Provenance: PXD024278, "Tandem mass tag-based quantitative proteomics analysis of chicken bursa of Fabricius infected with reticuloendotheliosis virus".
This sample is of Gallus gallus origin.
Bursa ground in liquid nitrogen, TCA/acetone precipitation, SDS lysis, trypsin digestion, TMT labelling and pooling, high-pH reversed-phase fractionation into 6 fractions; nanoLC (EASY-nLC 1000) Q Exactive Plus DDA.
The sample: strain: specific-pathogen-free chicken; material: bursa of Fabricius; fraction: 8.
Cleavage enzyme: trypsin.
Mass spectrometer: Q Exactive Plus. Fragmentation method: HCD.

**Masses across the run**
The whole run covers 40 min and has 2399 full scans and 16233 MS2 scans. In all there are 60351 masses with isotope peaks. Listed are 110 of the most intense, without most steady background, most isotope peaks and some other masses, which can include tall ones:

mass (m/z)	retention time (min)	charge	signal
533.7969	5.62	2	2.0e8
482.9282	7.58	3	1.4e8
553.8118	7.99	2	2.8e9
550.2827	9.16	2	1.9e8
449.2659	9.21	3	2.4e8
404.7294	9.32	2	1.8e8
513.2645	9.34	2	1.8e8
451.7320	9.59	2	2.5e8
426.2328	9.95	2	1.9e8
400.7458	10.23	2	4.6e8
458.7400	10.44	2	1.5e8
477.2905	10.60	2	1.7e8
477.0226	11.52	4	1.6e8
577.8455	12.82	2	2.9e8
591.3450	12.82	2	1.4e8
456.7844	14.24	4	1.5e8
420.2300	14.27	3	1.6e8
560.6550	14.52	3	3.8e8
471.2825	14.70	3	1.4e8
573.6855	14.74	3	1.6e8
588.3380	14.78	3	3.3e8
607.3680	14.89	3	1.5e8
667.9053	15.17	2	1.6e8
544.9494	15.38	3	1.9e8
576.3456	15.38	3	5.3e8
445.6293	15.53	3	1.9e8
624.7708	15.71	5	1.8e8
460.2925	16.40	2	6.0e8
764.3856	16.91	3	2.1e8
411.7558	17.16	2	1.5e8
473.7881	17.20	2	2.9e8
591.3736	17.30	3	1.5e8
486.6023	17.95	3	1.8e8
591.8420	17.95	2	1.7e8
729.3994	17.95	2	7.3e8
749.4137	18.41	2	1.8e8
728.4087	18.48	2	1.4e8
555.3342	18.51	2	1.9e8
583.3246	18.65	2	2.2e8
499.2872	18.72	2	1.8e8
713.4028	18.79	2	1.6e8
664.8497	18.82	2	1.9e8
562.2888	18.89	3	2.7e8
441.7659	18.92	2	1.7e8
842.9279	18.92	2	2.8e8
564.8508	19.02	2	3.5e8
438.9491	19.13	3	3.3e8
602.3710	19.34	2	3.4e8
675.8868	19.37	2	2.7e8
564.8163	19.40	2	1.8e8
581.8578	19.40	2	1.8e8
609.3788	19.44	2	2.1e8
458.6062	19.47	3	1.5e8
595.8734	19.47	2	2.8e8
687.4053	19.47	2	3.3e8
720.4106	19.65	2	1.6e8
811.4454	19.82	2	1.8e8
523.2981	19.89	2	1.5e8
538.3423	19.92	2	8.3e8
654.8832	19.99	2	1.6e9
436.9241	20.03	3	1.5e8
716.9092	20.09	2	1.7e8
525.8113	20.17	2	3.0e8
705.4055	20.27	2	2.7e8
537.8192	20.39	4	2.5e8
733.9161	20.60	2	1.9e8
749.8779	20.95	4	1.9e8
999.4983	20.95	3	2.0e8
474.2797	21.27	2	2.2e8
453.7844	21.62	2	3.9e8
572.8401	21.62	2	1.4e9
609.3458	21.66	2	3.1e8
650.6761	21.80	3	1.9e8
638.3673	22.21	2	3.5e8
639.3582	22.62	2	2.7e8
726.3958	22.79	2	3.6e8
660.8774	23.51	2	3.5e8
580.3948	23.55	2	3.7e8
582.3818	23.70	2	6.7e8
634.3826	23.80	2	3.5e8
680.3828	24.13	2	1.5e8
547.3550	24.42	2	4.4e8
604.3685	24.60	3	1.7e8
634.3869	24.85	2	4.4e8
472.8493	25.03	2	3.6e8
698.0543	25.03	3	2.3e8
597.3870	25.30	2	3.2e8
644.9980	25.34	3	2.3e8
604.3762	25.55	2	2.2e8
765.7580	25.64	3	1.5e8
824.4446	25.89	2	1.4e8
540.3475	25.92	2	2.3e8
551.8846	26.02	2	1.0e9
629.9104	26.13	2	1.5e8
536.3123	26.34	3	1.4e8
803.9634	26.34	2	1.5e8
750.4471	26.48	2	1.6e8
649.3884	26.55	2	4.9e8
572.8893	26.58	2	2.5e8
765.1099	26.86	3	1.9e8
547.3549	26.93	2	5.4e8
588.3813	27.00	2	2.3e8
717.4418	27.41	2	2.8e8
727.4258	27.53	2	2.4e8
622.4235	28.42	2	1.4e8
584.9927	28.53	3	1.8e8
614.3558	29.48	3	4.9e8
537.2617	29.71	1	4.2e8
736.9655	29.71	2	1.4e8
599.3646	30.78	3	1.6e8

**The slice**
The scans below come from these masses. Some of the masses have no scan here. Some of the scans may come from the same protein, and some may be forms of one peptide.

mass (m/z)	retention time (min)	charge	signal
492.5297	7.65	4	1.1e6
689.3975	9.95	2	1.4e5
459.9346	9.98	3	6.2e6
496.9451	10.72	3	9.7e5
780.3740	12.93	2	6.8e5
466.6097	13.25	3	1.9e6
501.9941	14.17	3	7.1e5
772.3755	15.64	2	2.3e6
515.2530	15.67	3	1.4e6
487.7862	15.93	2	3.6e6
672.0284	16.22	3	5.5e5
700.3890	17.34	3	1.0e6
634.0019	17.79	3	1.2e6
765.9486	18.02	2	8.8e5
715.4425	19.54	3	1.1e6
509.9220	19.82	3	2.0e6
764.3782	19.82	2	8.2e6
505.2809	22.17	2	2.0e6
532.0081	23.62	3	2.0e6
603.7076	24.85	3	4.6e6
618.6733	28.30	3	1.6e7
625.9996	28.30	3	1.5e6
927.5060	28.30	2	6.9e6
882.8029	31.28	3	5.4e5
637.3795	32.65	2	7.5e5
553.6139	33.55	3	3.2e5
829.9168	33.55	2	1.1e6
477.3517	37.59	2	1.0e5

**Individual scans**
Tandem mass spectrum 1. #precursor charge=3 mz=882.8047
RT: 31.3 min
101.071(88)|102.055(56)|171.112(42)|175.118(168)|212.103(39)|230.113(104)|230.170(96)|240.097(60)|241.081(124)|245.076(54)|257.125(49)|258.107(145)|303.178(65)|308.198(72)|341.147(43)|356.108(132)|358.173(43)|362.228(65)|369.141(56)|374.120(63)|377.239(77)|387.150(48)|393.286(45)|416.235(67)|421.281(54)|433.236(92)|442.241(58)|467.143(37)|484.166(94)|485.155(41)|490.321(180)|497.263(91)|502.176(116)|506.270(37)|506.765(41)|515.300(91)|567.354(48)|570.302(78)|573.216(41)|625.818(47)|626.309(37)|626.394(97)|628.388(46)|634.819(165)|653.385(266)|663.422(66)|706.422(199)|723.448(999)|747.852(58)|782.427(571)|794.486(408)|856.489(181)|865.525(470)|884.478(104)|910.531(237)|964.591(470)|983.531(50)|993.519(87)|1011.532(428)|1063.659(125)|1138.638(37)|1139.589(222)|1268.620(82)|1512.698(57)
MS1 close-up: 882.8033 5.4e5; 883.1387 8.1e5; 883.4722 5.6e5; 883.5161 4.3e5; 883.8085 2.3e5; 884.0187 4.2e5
Proposed peptides:
1) [+229.1629]-FLYETQQEEDAVVAAPPLIQR (confidence 99%)
Source protein: Phosphoinositide phospholipase C (PLCD1, A0A8V1A5Y9)
Peak identities: 101.071 immonium Q | 102.055 immonium E | 171.112 internal-AV | 175.118 y1 | 212.103 internal-TQ-H2O | 230.113 internal-TQ | 230.170 intact tag | 240.097 internal-QE-H2O | 245.076 internal-ED | 257.125 internal-QQ | 258.107 internal-QE | 303.178 y2 | 308.198 internal-PPL | 356.108 internal-EED-H2O | 358.173 internal-TQQ | 362.228 y6 2+ | 369.141 internal-QEE-H2O | 374.120 internal-EED | 377.239 b1 | 387.150 internal-QEE | 421.281 internal-PPLI | 490.321 b2 | 502.176 internal-QEED | 626.394 y5 | 653.385 b3 | 706.422 y6-NH3 | 723.448 y6 | 782.427 b4 | 794.486 y7 | 865.525 y8 | 964.591 y9 | 983.531 a6 | 993.519 b6-H2O | 1011.532 b6 | 1063.659 y10 | 1139.589 b7 | 1512.698 b10

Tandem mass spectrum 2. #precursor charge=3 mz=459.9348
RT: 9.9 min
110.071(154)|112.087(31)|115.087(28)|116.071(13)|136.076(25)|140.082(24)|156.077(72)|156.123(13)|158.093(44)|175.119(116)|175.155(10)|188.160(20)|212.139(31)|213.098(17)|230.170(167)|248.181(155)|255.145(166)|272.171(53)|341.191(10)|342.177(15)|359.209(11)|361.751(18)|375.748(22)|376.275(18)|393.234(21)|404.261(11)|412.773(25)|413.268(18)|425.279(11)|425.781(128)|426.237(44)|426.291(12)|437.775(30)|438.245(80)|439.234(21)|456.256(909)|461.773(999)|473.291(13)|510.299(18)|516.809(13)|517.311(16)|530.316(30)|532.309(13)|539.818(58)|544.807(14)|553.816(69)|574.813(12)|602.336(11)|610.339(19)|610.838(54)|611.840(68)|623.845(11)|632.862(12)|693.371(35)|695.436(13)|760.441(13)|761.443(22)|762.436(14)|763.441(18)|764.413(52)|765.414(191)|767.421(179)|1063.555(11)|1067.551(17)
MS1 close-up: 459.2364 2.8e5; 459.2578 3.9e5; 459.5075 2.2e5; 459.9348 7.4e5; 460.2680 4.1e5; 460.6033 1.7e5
Proposed peptides:
1) [+229.1629]-YK[+229.1629]GDPSPR (confidence 99%)
Source protein: Epidermal growth factor receptor kinase substrate 8-like protein 2 (EPS8L2, A0A8V0ZP51)
Peak identities: 112.087 immonium R-NH3 | 136.076 immonium Y | 158.093 y1-NH3 | 175.119 y1 | 230.170 intact tag | 255.145 y2-NH3 | 272.171 y2 | 341.191 y3-H2O | 342.177 y3-NH3 | 375.748 b2 2+ | 393.234 b1 | 404.261 b3 2+ | 438.245 y4-H2O | 439.234 y4-NH3 | 456.256 y4 | 461.773 b4 2+ | 510.299 b5 2+ | 530.316 internal-K[+229.1629]GD | 544.807 b6-H2O 2+ | 553.816 b6 2+ | 602.336 b7 2+

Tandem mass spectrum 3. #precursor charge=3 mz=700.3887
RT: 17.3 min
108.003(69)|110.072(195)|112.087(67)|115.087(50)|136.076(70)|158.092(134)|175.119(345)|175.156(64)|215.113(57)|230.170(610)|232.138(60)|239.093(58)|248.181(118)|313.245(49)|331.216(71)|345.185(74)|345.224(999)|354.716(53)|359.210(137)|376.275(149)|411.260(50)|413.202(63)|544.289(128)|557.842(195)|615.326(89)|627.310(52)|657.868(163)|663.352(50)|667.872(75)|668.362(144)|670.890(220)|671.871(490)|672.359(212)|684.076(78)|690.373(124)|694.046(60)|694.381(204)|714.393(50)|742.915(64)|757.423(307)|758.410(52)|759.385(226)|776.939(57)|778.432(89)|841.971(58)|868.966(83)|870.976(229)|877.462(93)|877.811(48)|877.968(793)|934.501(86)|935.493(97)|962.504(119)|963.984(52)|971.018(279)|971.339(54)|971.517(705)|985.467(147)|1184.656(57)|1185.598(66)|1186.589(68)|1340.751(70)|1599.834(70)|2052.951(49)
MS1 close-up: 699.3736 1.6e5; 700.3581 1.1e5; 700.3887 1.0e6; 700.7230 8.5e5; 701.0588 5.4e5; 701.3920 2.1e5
Proposed peptides:
1) [+229.1629]-EGQAGSPEK[+229.1629]PLSDLGR (confidence 99%)
Source protein: Histone acetyltransferase (KAT6A, A0A8V0Z594)
Peak identities: 112.087 immonium R-NH3 | 158.092 y1-NH3 | 175.119 y1 | 215.113 y2-NH3 | 230.170 intact tag | 232.138 y2 | 331.216 a1 | 345.224 y3 | 359.210 b1 | 413.202 internal-PLSD | 544.289 b3 | 557.842 y8 2+ | 615.326 b4 | 663.352 b9-NH3 2+ | 670.890 y10 2+ | 671.871 b9 2+ | 672.359 b5 | 694.381 p-H2O 3+ | 714.393 y11 2+ | 742.915 y12 2+ | 757.423 y7 | 759.385 b6 | 776.939 b11 2+ | 778.432 y13 2+ | 868.966 b13-H2O 2+ | 870.976 y15 2+ | 877.968 b13 2+ | 934.501 b14 2+ | 985.467 b8 | 1340.751 y10

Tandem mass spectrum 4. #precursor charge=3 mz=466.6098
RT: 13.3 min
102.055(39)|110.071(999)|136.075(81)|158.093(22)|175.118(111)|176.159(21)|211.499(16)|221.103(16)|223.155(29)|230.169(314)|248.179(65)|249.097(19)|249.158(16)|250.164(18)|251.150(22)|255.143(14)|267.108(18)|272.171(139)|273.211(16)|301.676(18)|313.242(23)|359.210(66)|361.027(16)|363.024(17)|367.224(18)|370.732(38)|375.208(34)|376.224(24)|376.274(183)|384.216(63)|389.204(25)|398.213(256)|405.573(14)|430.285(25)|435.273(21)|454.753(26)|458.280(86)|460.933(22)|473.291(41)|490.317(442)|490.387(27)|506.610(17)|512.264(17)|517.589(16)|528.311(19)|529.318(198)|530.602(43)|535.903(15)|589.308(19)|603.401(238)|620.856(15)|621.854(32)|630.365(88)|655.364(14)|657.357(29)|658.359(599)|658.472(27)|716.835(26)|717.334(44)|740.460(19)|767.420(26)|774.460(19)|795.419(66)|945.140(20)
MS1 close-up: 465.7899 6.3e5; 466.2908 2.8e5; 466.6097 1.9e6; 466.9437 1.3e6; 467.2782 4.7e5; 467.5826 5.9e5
Proposed peptides:
1) [+229.1629]-EVAEHLNK[+229.1629] (confidence 99%)
Source protein: tRNA (uracil-O(2)-)-methyltransferase (TRMT44, A0A8V0YXQ6)
Peak identities: 102.055 immonium E | 110.071 immonium H | 223.155 internal-HL-CO | 230.169 intact tag | 249.097 internal-EH-H2O | 251.150 internal-HL | 267.108 internal-EH | 359.210 b1 | 370.732 y4 2+ | 376.274 y1 | 389.204 b5-H2O 2+ | 398.213 b5 2+ | 430.285 a2 | 454.753 b6 2+ | 458.280 b2 | 460.933 p-NH3 3+ | 473.291 y2-NH3 | 490.317 y2 | 529.318 b3 | 603.401 y3 | 630.365 a4 | 658.359 b4 | 740.460 y4 | 767.420 a5 | 795.419 b5

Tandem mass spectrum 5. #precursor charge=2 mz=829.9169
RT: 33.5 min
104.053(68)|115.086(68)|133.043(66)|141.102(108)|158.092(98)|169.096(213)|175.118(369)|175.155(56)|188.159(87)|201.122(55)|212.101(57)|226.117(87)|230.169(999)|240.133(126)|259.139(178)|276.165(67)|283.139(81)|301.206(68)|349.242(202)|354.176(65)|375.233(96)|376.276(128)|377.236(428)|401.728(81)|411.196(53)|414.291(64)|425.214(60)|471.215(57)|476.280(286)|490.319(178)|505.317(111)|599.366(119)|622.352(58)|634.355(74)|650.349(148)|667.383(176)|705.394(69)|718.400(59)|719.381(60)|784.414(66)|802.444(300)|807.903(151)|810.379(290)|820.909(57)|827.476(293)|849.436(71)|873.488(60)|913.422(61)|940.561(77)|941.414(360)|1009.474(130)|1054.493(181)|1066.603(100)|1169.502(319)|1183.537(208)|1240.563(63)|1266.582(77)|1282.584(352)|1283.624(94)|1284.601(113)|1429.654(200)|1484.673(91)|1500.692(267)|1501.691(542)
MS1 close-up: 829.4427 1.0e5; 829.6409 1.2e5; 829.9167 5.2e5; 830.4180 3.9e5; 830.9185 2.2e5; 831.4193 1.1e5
Proposed peptides:
1) [+229.1629]-FLC[+57.0215]C[+57.0215]MLETVTR (confidence 99%)
Source protein: THO complex subunit 2 (THOC2, A0A3S5ZP33)
Peak identities: 104.053 immonium M | 133.043 immonium C(cam) | 158.092 y1-NH3 | 175.118 y1 | 201.122 internal-TV | 230.169 intact tag | 259.139 y2-NH3 | 276.165 y2 | 349.242 a1 | 375.233 y3 | 377.236 b1 | 476.280 y4 | 490.319 b2 | 622.352 a3 | 650.349 b3 | 718.400 y6 | 810.379 b4 | 820.909 p-H2O 2+ | 849.436 y7 | 913.422 a5 | 941.414 b5 | 1009.474 y8 | 1054.493 b6 | 1169.502 y9 | 1183.537 b7 | 1266.582 b8-H2O | 1282.584 y10 | 1284.601 b8

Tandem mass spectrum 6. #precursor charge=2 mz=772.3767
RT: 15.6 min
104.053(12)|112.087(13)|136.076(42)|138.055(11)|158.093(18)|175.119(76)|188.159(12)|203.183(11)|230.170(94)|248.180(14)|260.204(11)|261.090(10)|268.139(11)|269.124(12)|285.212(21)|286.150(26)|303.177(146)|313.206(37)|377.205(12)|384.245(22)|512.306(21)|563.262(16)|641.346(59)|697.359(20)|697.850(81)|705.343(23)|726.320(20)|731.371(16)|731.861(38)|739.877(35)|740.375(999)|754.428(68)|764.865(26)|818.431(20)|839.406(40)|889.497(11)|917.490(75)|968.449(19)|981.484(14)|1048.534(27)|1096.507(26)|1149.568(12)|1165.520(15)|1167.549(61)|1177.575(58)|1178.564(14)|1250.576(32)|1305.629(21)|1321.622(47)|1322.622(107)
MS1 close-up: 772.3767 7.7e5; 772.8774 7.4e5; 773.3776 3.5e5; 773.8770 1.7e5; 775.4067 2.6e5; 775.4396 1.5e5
Proposed peptides:
1) [+229.1629]-M[+15.9949]AQELYMEQR (confidence 99%)
Source protein: Eukaryotic translation initiation factor 3 subunit B (EIF3B, A0A8V0ZC55)
Peak identities: 104.053 immonium M | 112.087 immonium R-NH3 | 136.076 immonium Y | 158.093 y1-NH3 | 175.119 y1 | 230.170 intact tag | 286.150 y2-NH3 | 303.177 y2 | 377.205 b1 | 384.245 b2-CH4SO | 512.306 b3-CH4SO | 563.262 y4 | 641.346 b4-CH4SO | 705.343 b4 | 726.320 y5 | 740.375 p-CH4SO 2+ | 754.428 b5-CH4SO | 818.431 b5 | 839.406 y6 | 917.490 b6-CH4SO | 968.449 y7 | 981.484 b6 | 1048.534 b7-CH4SO | 1096.507 y8 | 1167.549 y9 | 1177.575 b8-CH4SO | 1305.629 b9-CH4SO

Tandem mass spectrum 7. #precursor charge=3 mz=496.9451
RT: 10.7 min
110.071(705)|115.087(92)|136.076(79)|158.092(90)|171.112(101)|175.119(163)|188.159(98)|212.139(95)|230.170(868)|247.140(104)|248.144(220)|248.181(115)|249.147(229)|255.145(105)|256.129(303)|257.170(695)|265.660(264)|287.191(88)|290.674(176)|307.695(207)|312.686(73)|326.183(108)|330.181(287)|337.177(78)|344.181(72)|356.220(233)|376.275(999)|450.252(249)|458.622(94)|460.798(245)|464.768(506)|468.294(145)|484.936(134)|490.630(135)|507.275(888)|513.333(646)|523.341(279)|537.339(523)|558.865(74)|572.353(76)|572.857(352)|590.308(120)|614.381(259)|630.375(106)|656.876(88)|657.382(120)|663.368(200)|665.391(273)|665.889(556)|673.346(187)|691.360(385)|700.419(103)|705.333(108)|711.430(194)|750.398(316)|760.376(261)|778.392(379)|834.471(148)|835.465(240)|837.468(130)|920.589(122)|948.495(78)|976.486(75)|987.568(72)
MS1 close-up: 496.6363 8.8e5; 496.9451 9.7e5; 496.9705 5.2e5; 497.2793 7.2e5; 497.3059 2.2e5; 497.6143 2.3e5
Proposed peptides:
1) [+229.1629]-GYGPSSPTHK[+229.1629] (confidence 99%)
Source protein: Epidermal growth factor receptor kinase substrate 8-like protein 2 (EPS8L2, A0A8V0ZP51)
Peak identities: 110.071 immonium H | 136.076 immonium Y | 230.170 intact tag | 257.170 y2 2+ | 287.191 b1 | 307.695 y3 2+ | 356.220 y4 2+ | 376.275 y1 | 450.252 b2 | 507.275 b3 | 513.333 y2 | 614.381 y3 | 663.368 a5 | 673.346 b5-H2O | 691.360 b5 | 711.430 y4 | 750.398 a6 | 760.376 b6-H2O | 778.392 b6 | 948.495 a8 | 976.486 b8

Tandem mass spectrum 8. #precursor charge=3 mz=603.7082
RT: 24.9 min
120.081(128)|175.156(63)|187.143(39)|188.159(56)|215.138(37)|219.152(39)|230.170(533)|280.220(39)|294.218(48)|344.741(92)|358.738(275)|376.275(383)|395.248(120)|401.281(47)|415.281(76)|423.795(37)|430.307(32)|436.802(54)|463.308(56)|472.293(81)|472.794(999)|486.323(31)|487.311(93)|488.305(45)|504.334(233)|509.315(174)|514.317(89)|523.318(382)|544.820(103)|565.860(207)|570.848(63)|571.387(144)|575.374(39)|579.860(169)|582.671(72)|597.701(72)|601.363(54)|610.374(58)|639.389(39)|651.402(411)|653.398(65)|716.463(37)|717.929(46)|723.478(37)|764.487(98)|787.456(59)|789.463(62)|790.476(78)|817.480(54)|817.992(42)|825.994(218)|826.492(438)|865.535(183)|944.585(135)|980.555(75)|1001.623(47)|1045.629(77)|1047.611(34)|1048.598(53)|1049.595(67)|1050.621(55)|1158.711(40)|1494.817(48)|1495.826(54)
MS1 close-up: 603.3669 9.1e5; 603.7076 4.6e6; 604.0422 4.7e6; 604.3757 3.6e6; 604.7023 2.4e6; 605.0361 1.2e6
Proposed peptides:
1) [+229.1629]-K[+229.1629]EIDTIFQK[+229.1629] (confidence 99%)
Source protein: Phosphoinositide phospholipase C (PLCD1, A0A8V1A5Y9)
Peak identities: 120.081 immonium F | 187.143 internal-TI-CO | 215.138 internal-TI | 230.170 intact tag | 294.218 b1 2+ | 358.738 b2 2+ | 376.275 y1 | 415.281 b3 2+ | 472.794 b4 2+ | 486.323 y2-H2O | 487.311 y2-NH3 | 504.334 y2 | 514.317 b5-H2O 2+ | 523.318 b5 2+ | 579.860 b6 2+ | 597.701 p-H2O 3+ | 651.402 y3 | 653.398 b7 2+ | 716.463 b2 | 764.487 y4 | 865.535 y5 | 944.585 b4 | 980.555 y6 | 1045.629 b5 | 1158.711 b6

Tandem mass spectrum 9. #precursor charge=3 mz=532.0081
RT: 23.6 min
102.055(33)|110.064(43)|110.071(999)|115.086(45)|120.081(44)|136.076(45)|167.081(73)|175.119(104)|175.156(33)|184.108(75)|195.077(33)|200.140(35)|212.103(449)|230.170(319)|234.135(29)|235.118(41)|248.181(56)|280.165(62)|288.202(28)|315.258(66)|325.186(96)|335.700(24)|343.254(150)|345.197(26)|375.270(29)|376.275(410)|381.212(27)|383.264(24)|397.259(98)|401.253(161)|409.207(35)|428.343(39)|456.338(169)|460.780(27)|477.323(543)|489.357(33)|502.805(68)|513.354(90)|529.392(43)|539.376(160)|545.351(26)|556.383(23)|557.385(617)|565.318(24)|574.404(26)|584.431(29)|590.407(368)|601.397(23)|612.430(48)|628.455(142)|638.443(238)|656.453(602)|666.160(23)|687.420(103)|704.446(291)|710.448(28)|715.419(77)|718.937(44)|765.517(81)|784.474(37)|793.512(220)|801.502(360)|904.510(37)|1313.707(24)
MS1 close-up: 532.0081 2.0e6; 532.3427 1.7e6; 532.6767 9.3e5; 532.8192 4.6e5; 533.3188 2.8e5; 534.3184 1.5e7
Proposed peptides:
1) [+229.1629]-LLTVHPNLTK[+229.1629] (confidence 99%)
Source protein: Transmembrane protein 214 (TMEM214, A0A8V0XVN2)
Peak identities: 110.071 immonium H | 184.108 internal-PN-CO | 212.103 internal-PN | 230.170 intact tag | 235.118 internal-HP | 315.258 a1 | 325.186 internal-PNL | 343.254 b1 | 376.275 y1 | 397.259 b5 2+ | 401.253 y5 2+ | 428.343 a2 | 456.338 b2 | 460.780 y6-H2O 2+ | 477.323 y2 | 502.805 b7 2+ | 529.392 a3 | 539.376 b3-H2O | 557.385 b3 | 590.407 y3 | 628.455 a4 | 638.443 b4-H2O | 656.453 b4 | 687.420 y4-NH3 | 704.446 y4 | 765.517 a5 | 784.474 y5-NH3 | 793.512 b5 | 801.502 y5

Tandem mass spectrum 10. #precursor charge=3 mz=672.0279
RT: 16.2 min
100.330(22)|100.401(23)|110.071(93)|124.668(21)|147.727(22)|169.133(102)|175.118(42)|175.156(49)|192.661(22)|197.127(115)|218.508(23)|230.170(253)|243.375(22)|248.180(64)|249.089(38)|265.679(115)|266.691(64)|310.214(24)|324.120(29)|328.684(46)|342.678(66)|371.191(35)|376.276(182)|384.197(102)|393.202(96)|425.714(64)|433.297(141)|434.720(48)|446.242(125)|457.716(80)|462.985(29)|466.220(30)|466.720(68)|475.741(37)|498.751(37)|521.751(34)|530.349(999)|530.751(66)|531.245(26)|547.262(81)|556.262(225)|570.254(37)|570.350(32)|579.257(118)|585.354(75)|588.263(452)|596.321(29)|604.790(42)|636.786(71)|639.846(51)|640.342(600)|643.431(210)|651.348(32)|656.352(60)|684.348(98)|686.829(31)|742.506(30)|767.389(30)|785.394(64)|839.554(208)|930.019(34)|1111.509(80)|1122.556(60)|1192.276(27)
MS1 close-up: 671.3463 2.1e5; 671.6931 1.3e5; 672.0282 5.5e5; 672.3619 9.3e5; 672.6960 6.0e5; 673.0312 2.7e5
Proposed peptides:
1) [+229.1629]-TDTHTM[+15.9949]QDPVLPGK[+229.1629] (confidence 99%)
Source protein: Chromosome 1 open reading frame 116 (C1orf116, A0A8V1A7H2)
Peak identities: 110.071 immonium H | 169.133 internal-PV-CO | 197.127 internal-PV | 230.170 intact tag | 249.089 internal-TM[+15.9949] | 265.679 y3 2+ | 310.214 internal-PVL | 342.678 b4 2+ | 376.276 y1 | 384.197 b5-H2O 2+ | 393.202 b5 2+ | 433.297 y2 | 446.242 b2 | 457.716 b6-H2O 2+ | 466.720 b6 2+ | 521.751 b7-H2O 2+ | 530.349 y3 | 530.751 b7 2+ | 579.257 b8-H2O 2+ | 588.263 b8 2+ | 636.786 b9 2+ | 643.431 y4 | 656.352 a4 | 684.348 b4 | 742.506 y5 | 767.389 b5-H2O | 785.394 b5 | 839.554 y6

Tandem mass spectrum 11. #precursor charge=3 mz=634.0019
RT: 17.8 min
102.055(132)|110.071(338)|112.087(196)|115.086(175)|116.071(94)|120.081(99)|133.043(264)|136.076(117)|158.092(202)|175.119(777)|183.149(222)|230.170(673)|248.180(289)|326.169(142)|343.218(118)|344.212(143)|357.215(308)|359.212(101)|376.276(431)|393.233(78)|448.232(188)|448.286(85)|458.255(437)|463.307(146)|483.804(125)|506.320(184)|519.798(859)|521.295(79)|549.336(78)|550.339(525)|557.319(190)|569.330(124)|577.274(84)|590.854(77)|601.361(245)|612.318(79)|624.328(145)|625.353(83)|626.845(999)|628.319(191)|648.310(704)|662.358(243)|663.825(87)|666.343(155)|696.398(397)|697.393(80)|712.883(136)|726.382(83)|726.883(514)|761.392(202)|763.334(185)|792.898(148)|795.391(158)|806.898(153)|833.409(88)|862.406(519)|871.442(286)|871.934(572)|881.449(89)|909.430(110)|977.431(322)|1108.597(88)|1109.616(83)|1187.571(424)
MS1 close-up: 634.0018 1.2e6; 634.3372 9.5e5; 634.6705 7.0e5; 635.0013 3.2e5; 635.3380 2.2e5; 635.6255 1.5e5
Proposed peptides:
1) [+229.1629]-NNVRPIDVDAEC[+57.0215]LR (confidence 99%)
Source protein: Histone acetyltransferase (KAT6A, A0A8V0Z594)
Peak identities: 102.055 immonium E | 112.087 immonium R-NH3 | 133.043 immonium C(cam) | 158.092 y1-NH3 | 175.119 y1 | 230.170 intact tag | 326.169 internal-PID | 344.212 b1 | 357.215 b4 2+ | 448.232 y3 | 458.255 b2 | 519.798 b7 2+ | 557.319 b3 | 569.330 b8 2+ | 577.274 y4 | 626.845 b9 2+ | 628.319 p-NH3 3+ | 648.310 y5 | 662.358 b10 2+ | 663.825 y11-NH3 2+ | 696.398 b4-NH3 | 726.883 b11 2+ | 763.334 y6 | 806.898 b12 2+ | 862.406 y7 | 977.431 y8 | 1187.571 y10

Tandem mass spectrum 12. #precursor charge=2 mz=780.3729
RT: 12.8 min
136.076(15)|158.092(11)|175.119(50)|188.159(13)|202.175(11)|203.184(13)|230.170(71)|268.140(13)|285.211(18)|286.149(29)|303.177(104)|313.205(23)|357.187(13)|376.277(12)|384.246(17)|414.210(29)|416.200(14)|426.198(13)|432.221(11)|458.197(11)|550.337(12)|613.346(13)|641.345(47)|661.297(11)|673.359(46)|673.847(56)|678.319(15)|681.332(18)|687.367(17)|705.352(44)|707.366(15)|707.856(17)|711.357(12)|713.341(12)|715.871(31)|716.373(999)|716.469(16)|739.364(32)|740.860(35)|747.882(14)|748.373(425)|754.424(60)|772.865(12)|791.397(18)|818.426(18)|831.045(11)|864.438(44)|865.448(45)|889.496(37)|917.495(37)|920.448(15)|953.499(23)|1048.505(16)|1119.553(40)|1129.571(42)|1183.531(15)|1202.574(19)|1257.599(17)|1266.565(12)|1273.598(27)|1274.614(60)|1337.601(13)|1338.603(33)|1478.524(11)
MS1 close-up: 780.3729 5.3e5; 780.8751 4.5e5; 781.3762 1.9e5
Compared with scan 6, the neutral mass is about 15.99 Da heavier. The peaks in common include that scan's b4, b5, y1 and y2. Moved by the same mass: scan 6's y9 to 1183.531.
Proposed peptides:
1) [+229.1629]-M[+15.9949]AQELYM[+15.9949]EQR (confidence 90%)
Source protein: Eukaryotic translation initiation factor 3 subunit B (EIF3B, A0A8V0ZC55)
Peak identities: 136.076 immonium Y | 158.092 y1-NH3 | 175.119 y1 | 230.170 intact tag | 286.149 y2-NH3 | 303.177 y2 | 384.246 b2-CH4SO | 414.210 y3-H2O | 432.221 y3 | 641.345 b4-CH4SO | 678.319 y5-CH4SO | 705.352 b4 | 748.373 p-CH4SO 2+ | 754.424 b5-CH4SO | 818.426 b5 | 917.495 b6-CH4SO | 920.448 y7-CH4SO | 1048.505 y8-CH4SO | 1183.531 y9

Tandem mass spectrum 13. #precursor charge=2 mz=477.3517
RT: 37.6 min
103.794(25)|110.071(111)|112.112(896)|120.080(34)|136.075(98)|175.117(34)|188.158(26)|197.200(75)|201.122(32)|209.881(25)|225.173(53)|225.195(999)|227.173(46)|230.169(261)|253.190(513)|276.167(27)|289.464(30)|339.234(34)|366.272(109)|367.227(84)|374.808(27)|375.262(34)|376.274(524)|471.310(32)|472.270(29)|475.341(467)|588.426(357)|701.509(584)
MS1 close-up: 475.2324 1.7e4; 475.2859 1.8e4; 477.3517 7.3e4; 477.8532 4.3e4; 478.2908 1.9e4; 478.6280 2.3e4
Proposed peptides: unknown

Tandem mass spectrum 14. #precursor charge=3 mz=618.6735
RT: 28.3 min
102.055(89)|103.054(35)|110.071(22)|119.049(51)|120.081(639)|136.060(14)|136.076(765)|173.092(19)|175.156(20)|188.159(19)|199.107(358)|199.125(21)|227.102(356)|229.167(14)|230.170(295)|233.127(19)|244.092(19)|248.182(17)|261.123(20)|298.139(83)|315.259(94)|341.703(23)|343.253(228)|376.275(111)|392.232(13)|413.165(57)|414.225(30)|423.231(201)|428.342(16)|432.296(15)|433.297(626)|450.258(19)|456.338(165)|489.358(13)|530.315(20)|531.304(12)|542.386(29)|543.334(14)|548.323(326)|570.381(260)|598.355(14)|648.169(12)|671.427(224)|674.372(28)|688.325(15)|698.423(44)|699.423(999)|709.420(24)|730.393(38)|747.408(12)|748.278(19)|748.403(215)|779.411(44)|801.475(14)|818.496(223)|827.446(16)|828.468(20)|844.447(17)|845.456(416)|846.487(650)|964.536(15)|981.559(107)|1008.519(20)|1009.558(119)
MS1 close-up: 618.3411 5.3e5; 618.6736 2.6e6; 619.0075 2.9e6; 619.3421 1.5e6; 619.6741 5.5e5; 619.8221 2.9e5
Proposed peptides:
1) [+229.1629]-IINEFYPEADGK[+229.1629] (confidence 99%)
Source protein: Eukaryotic translation initiation factor 3 subunit B (EIF3B, A0A8V0ZC55)
Peak identities: 102.055 immonium E | 120.081 immonium F | 136.076 immonium Y | 199.107 internal-PE-CO | 227.102 internal-PE | 230.170 intact tag | 233.127 internal-YP-CO | 244.092 internal-NE | 261.123 internal-YP | 298.139 internal-PEA | 315.259 a1 | 343.253 b1 | 376.275 y1 | 413.165 internal-PEAD | 414.225 y6-H2O 2+ | 423.231 y6 2+ | 428.342 a2 | 433.297 y2 | 456.338 b2 | 530.315 y3-H2O | 542.386 a3 | 548.323 y3 | 570.381 b3 | 671.427 a4 | 699.423 b4 | 730.393 y5-H2O | 748.403 y5 | 818.496 a5 | 827.446 y6-H2O | 845.456 y6 | 846.487 b5 | 981.559 a6 | 1008.519 y7 | 1009.558 b6

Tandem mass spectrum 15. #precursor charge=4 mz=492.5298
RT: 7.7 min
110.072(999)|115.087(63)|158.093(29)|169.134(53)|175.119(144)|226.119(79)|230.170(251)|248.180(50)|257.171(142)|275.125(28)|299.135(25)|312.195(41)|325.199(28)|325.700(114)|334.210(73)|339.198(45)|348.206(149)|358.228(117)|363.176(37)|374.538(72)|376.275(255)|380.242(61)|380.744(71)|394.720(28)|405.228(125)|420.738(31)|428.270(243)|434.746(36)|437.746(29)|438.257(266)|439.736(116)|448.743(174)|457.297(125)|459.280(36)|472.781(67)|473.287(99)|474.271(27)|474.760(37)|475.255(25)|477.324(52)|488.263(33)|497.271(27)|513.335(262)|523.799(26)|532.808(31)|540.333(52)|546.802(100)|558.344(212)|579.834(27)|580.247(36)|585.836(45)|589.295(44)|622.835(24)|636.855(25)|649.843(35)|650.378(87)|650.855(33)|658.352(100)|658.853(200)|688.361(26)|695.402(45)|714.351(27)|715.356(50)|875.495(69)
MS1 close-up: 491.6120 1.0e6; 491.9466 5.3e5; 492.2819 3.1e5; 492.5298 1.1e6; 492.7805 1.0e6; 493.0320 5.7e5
Proposed peptides:
1) [+229.1629]-QVTHNSPVPQHHK[+229.1629] (confidence 99%)
Source protein: Poly [ADP-ribose] polymerase (PARP4, A0A8V0XGA9)
Peak identities: 110.072 immonium H | 226.119 internal-PQ | 230.170 intact tag | 257.171 y2 2+ | 275.125 internal-HH | 299.135 internal-NSP | 325.700 y3 2+ | 339.198 b4-H2O 2+ | 348.206 b4 2+ | 358.228 b1 | 363.176 internal-PQH | 376.275 y1 | 405.228 b5 2+ | 438.257 y5 2+ | 439.736 b6-H2O 2+ | 448.743 b6 2+ | 457.297 b2 | 488.263 b7-H2O 2+ | 497.271 b7 2+ | 513.335 y2 | 540.333 b3-H2O | 546.802 b8 2+ | 558.344 b3 | 579.834 y8 2+ | 636.855 y9 2+ | 695.402 b4 | 875.495 y5

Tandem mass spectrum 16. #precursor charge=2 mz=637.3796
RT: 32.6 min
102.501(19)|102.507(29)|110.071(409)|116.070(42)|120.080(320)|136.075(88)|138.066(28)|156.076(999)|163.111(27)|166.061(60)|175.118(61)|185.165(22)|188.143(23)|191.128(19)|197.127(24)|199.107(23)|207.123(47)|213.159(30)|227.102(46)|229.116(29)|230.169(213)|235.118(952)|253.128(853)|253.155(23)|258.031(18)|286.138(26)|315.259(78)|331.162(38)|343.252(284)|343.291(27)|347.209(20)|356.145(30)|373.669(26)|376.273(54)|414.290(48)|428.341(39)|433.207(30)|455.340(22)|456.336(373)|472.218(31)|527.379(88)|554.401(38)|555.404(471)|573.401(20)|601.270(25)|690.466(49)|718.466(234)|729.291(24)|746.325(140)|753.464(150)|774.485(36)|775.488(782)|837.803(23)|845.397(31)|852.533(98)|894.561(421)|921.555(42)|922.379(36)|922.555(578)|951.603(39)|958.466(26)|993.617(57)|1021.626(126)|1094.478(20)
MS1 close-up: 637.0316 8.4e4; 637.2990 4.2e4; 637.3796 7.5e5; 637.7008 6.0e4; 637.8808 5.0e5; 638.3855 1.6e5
Proposed peptides:
1) [+229.1629]-LLVYGFVPH (confidence 99%)
Source protein: Poly [ADP-ribose] polymerase (PARP4, A0A8V0XGA9)
Peak identities: 110.071 immonium H | 120.080 immonium F | 136.075 immonium Y | 138.066 y1-H2O | 156.076 y1 | 185.165 internal-LV-CO | 197.127 internal-VP | 213.159 internal-LV | 230.169 intact tag | 235.118 y2-H2O | 253.128 y2 | 315.259 a1 | 343.252 b1 | 428.341 a2 | 456.336 b2 | 555.404 b3 | 718.466 b4 | 775.488 b5 | 894.561 a6 | 922.555 b6 | 1021.626 b7

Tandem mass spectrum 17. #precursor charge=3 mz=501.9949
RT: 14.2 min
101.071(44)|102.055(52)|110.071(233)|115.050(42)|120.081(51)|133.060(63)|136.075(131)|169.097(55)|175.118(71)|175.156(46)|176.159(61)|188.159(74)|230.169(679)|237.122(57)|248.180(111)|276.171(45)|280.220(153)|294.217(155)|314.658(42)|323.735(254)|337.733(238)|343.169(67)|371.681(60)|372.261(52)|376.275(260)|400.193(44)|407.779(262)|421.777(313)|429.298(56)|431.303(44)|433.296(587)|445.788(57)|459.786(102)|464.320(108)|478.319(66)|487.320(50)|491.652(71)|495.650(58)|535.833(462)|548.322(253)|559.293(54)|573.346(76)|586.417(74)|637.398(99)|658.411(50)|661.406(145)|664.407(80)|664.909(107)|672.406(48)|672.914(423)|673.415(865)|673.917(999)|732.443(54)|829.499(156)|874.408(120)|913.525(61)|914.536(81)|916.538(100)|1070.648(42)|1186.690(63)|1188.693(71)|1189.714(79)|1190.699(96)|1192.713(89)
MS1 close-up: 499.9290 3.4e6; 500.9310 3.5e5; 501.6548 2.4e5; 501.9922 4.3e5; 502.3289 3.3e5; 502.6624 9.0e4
Proposed peptides: not identified

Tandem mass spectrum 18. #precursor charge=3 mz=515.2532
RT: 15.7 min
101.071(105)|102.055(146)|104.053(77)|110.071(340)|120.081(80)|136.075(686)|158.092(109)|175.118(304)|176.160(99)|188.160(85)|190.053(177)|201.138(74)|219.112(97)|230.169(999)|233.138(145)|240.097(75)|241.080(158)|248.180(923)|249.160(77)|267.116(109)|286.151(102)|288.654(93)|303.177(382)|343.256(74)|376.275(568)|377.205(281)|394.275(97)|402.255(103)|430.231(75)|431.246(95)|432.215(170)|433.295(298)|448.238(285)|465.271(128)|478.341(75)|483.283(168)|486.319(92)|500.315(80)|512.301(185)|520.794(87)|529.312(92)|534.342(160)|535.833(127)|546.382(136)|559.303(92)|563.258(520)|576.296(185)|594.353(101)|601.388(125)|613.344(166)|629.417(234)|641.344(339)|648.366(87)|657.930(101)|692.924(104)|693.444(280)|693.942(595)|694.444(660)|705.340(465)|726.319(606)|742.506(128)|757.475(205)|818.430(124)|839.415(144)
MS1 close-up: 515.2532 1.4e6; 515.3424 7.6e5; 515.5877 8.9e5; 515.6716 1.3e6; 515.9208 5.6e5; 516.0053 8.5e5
The same neutral mass as scan 6, in a different charge state and at about the same time. Recurring here: scan 6's b1, b4, b5, y1, y2, y4, y5 and y6.
Proposed peptides:
1) [+229.1629]-M[+15.9949]AQELYMEQR (confidence 99%)
Source protein: Eukaryotic translation initiation factor 3 subunit B (EIF3B, A0A8V0ZC55)
Peak identities: 101.071 immonium Q | 102.055 immonium E | 104.053 immonium M | 136.075 immonium Y | 158.092 y1-NH3 | 175.118 y1 | 230.169 intact tag | 286.151 y2-NH3 | 303.177 y2 | 377.205 b1 | 430.231 b2-H2O | 432.215 y3 | 448.238 b2 | 512.301 b3-CH4SO | 563.258 y4 | 576.296 b3 | 641.344 b4-CH4SO | 705.340 b4 | 726.319 y5 | 818.430 b5 | 839.415 y6

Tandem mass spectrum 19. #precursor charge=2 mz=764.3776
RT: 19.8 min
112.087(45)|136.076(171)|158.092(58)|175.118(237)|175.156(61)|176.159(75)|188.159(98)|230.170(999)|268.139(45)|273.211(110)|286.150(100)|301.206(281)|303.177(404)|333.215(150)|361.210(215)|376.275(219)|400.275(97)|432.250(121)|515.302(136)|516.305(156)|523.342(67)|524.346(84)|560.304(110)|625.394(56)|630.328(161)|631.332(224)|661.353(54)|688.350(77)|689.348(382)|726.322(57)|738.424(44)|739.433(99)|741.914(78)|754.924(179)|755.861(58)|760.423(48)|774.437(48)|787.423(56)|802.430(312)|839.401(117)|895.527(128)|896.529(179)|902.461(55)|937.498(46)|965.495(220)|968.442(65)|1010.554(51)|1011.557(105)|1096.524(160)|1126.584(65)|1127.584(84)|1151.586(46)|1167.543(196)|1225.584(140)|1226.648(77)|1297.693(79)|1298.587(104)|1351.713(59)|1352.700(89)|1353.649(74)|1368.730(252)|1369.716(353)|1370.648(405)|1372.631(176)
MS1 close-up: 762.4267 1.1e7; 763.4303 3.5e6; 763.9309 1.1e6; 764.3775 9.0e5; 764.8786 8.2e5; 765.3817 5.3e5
Relative to scan 18, this peptide measures about 16.00 Da lighter. Recurring here: scan 18's y1, y2, y5 and y6. Shifted by that mass: that scan's b1 to 361.210, b2 to 432.250, b3 to 560.304, b4 to 689.348, b5 to 802.430.
Proposed peptides:
1) [+229.1629]-MAQELYMEQR (confidence 99%)
Source protein: Eukaryotic translation initiation factor 3 subunit B (EIF3B, A0A8V0ZC55)
Peak identities: 112.087 immonium R-NH3 | 136.076 immonium Y | 158.092 y1-NH3 | 175.118 y1 | 230.170 intact tag | 286.150 y2-NH3 | 303.177 y2 | 333.215 a1 | 361.210 b1 | 432.250 b2 | 560.304 b3 | 661.353 a4 | 689.348 b4 | 726.322 y5 | 755.861 p-NH3 2+ | 774.437 a5 | 802.430 b5 | 839.401 y6 | 937.498 a6 | 965.495 b6 | 968.442 y7 | 1096.524 b7 | 1167.543 y9 | 1225.584 b8

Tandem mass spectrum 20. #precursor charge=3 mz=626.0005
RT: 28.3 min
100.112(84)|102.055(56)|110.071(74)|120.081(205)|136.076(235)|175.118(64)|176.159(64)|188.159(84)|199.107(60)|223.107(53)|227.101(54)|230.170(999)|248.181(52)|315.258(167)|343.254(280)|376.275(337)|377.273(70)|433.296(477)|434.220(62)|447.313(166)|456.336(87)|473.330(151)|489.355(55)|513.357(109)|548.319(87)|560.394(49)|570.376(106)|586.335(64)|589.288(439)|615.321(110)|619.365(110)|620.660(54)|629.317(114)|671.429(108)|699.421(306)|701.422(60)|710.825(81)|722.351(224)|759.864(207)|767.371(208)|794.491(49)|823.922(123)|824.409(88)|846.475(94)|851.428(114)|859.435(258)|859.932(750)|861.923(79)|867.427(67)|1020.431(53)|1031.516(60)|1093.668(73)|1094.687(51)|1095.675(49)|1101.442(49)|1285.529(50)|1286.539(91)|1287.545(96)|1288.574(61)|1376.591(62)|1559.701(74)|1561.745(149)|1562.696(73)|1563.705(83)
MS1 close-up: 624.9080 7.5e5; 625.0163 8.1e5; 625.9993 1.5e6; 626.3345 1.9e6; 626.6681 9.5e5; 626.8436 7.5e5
Compared with scan 14, this peptide measures about 21.98 Da heavier. Shared peaks include that scan's b1, b2, b3, b4, y1, y2 and y3. Shifted by that mass, divided by the ion's charge: scan 14's y6 to 867.427, y6 2+ to 434.220.
Proposed peptides:
1) [+229.1629]-IINEFYPEADGK[+229.1629] plus a sodium ion in place of a proton (+21.982 Da), site not determined (confidence 90%)
Source protein: Eukaryotic translation initiation factor 3 subunit B (EIF3B, A0A8V0ZC55)
Peak identities: 102.055 immonium E | 120.081 immonium F | 136.076 immonium Y | 230.170 intact tag | 315.258 a1 | 343.254 b1 | 376.275 y1 | 433.296 y2 | 434.220 y6 2+ | 456.336 b2 | 548.319 y3 | 570.376 b3 | 589.288 y8 2+ | 619.365 y4 | 671.429 a4 | 699.421 b4 | 710.825 y10 2+ | 767.371 y11 2+ | 867.427 y6

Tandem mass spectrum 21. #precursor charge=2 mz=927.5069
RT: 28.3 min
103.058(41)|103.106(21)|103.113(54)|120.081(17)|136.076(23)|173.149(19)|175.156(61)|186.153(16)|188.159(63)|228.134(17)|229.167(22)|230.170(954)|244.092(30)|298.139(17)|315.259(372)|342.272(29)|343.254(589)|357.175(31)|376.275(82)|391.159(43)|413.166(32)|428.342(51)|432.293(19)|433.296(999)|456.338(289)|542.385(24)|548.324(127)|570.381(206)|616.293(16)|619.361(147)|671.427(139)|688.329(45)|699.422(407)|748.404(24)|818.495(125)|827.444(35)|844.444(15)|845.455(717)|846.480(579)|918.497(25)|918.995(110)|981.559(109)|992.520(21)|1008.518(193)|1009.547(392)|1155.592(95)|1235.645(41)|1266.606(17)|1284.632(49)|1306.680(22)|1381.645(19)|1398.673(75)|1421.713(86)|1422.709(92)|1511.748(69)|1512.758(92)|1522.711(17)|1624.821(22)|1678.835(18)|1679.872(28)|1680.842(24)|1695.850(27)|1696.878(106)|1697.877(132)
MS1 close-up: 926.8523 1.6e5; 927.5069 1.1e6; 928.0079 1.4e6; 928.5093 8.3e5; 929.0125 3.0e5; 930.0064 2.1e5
Same neutral mass as scan 14, at another charge and at about the same time. Recurring here: that scan's b4, b6, y1, y2, y3, y5, y6 and y7.
Proposed peptides:
1) [+229.1629]-IINEFYPEADGK[+229.1629] (confidence 99%)
Source protein: Eukaryotic translation initiation factor 3 subunit B (EIF3B, A0A8V0ZC55)
Peak identities: 120.081 immonium F | 136.076 immonium Y | 228.134 internal-IN | 230.170 intact tag | 244.092 internal-NE | 298.139 internal-PEA | 315.259 a1 | 343.254 b1 | 357.175 internal-INE | 376.275 y1 | 391.159 internal-NEF | 413.166 internal-PEAD | 428.342 a2 | 433.296 y2 | 456.338 b2 | 542.385 a3 | 548.324 y3 | 570.381 b3 | 619.361 y4 | 671.427 a4 | 699.422 b4 | 748.404 y5 | 827.444 y6-H2O | 845.455 y6 | 918.497 p-H2O 2+ | 918.995 p-NH3 2+ | 981.559 a6 | 992.520 b6-NH3 | 1008.518 y7 | 1009.547 b6 | 1155.592 y8 | 1235.645 b8 | 1284.632 y9 | 1306.680 b9 | 1381.645 y10-NH3 | 1398.673 y10 | 1421.713 b10 | 1422.709 b10 13C | 1511.748 y11 | 1512.758 y11 13C

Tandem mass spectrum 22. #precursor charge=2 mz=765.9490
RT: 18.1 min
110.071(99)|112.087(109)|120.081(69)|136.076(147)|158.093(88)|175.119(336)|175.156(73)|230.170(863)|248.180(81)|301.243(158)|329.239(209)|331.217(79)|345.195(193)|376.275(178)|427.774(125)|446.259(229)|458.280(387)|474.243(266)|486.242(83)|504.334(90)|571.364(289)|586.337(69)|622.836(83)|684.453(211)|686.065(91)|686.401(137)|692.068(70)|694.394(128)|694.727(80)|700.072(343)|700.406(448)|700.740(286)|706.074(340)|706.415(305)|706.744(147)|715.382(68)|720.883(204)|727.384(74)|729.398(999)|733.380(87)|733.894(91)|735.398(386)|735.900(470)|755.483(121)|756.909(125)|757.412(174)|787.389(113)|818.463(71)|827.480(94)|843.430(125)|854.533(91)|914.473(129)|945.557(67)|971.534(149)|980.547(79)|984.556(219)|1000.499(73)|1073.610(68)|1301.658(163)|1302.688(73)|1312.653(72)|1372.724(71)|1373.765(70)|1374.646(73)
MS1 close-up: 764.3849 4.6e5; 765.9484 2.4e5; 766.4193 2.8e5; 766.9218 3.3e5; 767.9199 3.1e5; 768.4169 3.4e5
Proposed peptides:
1) [+229.1629]-DIQEQALQK[+229.1629] (confidence 90%)
Source protein: Histone acetyltransferase (KAT6A, A0A8V0Z594)
Peak identities: 230.170 intact tag | 345.195 b1 | 376.275 y1 | 458.280 b2 | 504.334 y2 | 586.337 b3 | 715.382 b4 | 843.430 b5 | 914.473 b6 | 945.557 y6 | 1073.610 y7

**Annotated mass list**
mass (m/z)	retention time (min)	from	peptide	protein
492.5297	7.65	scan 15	[+229.1629]-QVTHNSPVPQHHK[+229.1629]	PARP4
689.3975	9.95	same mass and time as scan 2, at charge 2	[+229.1629]-YK[+229.1629]GDPSPR	EPS8L2
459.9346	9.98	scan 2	[+229.1629]-YK[+229.1629]GDPSPR	EPS8L2
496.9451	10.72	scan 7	[+229.1629]-GYGPSSPTHK[+229.1629]	EPS8L2
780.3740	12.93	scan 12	[+229.1629]-M[+15.9949]AQELYM[+15.9949]EQR	EIF3B
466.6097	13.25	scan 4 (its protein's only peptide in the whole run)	[+229.1629]-EVAEHLNK[+229.1629]	TRMT44 (rests on one peptide)
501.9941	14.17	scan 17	unknown	-
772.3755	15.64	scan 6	[+229.1629]-M[+15.9949]AQELYMEQR	EIF3B
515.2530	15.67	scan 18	[+229.1629]-M[+15.9949]AQELYMEQR	EIF3B
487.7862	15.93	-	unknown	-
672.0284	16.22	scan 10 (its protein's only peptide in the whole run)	[+229.1629]-TDTHTM[+15.9949]QDPVLPGK[+229.1629]	C1orf116 (rests on one peptide)
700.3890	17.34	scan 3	[+229.1629]-EGQAGSPEK[+229.1629]PLSDLGR	KAT6A
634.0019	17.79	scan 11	[+229.1629]-NNVRPIDVDAEC[+57.0215]LR	KAT6A
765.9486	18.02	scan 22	[+229.1629]-DIQEQALQK[+229.1629]	KAT6A
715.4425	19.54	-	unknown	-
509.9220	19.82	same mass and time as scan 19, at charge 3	[+229.1629]-MAQELYMEQR	EIF3B
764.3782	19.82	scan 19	[+229.1629]-MAQELYMEQR	EIF3B
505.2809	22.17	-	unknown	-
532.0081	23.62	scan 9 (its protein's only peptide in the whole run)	[+229.1629]-LLTVHPNLTK[+229.1629]	TMEM214 (rests on one peptide)
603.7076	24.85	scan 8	[+229.1629]-K[+229.1629]EIDTIFQK[+229.1629]	PLCD1
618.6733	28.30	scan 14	[+229.1629]-IINEFYPEADGK[+229.1629]	EIF3B
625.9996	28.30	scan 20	[+229.1629]-IINEFYPEADGK[+229.1629], carrying a sodium ion in place of a proton (+21.982 Da) at an undetermined site	EIF3B
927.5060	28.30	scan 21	[+229.1629]-IINEFYPEADGK[+229.1629]	EIF3B
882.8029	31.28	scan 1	[+229.1629]-FLYETQQEEDAVVAAPPLIQR	PLCD1
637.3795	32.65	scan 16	[+229.1629]-LLVYGFVPH	PARP4
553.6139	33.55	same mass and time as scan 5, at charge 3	[+229.1629]-FLC[+57.0215]C[+57.0215]MLETVTR	THOC2
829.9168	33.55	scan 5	[+229.1629]-FLC[+57.0215]C[+57.0215]MLETVTR	THOC2
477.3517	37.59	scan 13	unknown	-

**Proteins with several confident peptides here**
- Scans 1 and 8: 2 peptides of Phosphoinositide phospholipase C (PLCD1, A0A8V1A5Y9). These scans cover residues 278-286 and 302-322 of its 825 residues.
- Scans 2 and 7: 2 peptides of Epidermal growth factor receptor kinase substrate 8-like protein 2 (EPS8L2, A0A8V0ZP51). These scans cover residues 565-582 of its 736 residues.
- Scans 3, 11 and 22: 3 peptides of Histone acetyltransferase (KAT6A, A0A8V0Z594). These scans cover residues 358-366, 544-559 and 633-646 of its 1880 residues.
- Scans 6, 12, 14, 18, 19, 20 and 21: 2 peptides of Eukaryotic translation initiation factor 3 subunit B (EIF3B, A0A8V0ZC55). These scans cover residues 201-212 and 747-756 of its 798 residues.
- Scans 15 and 16: 2 peptides of Poly [ADP-ribose] polymerase (PARP4, A0A8V0XGA9). These scans cover residues 1101-1109 and 1408-1420 of its 1614 residues.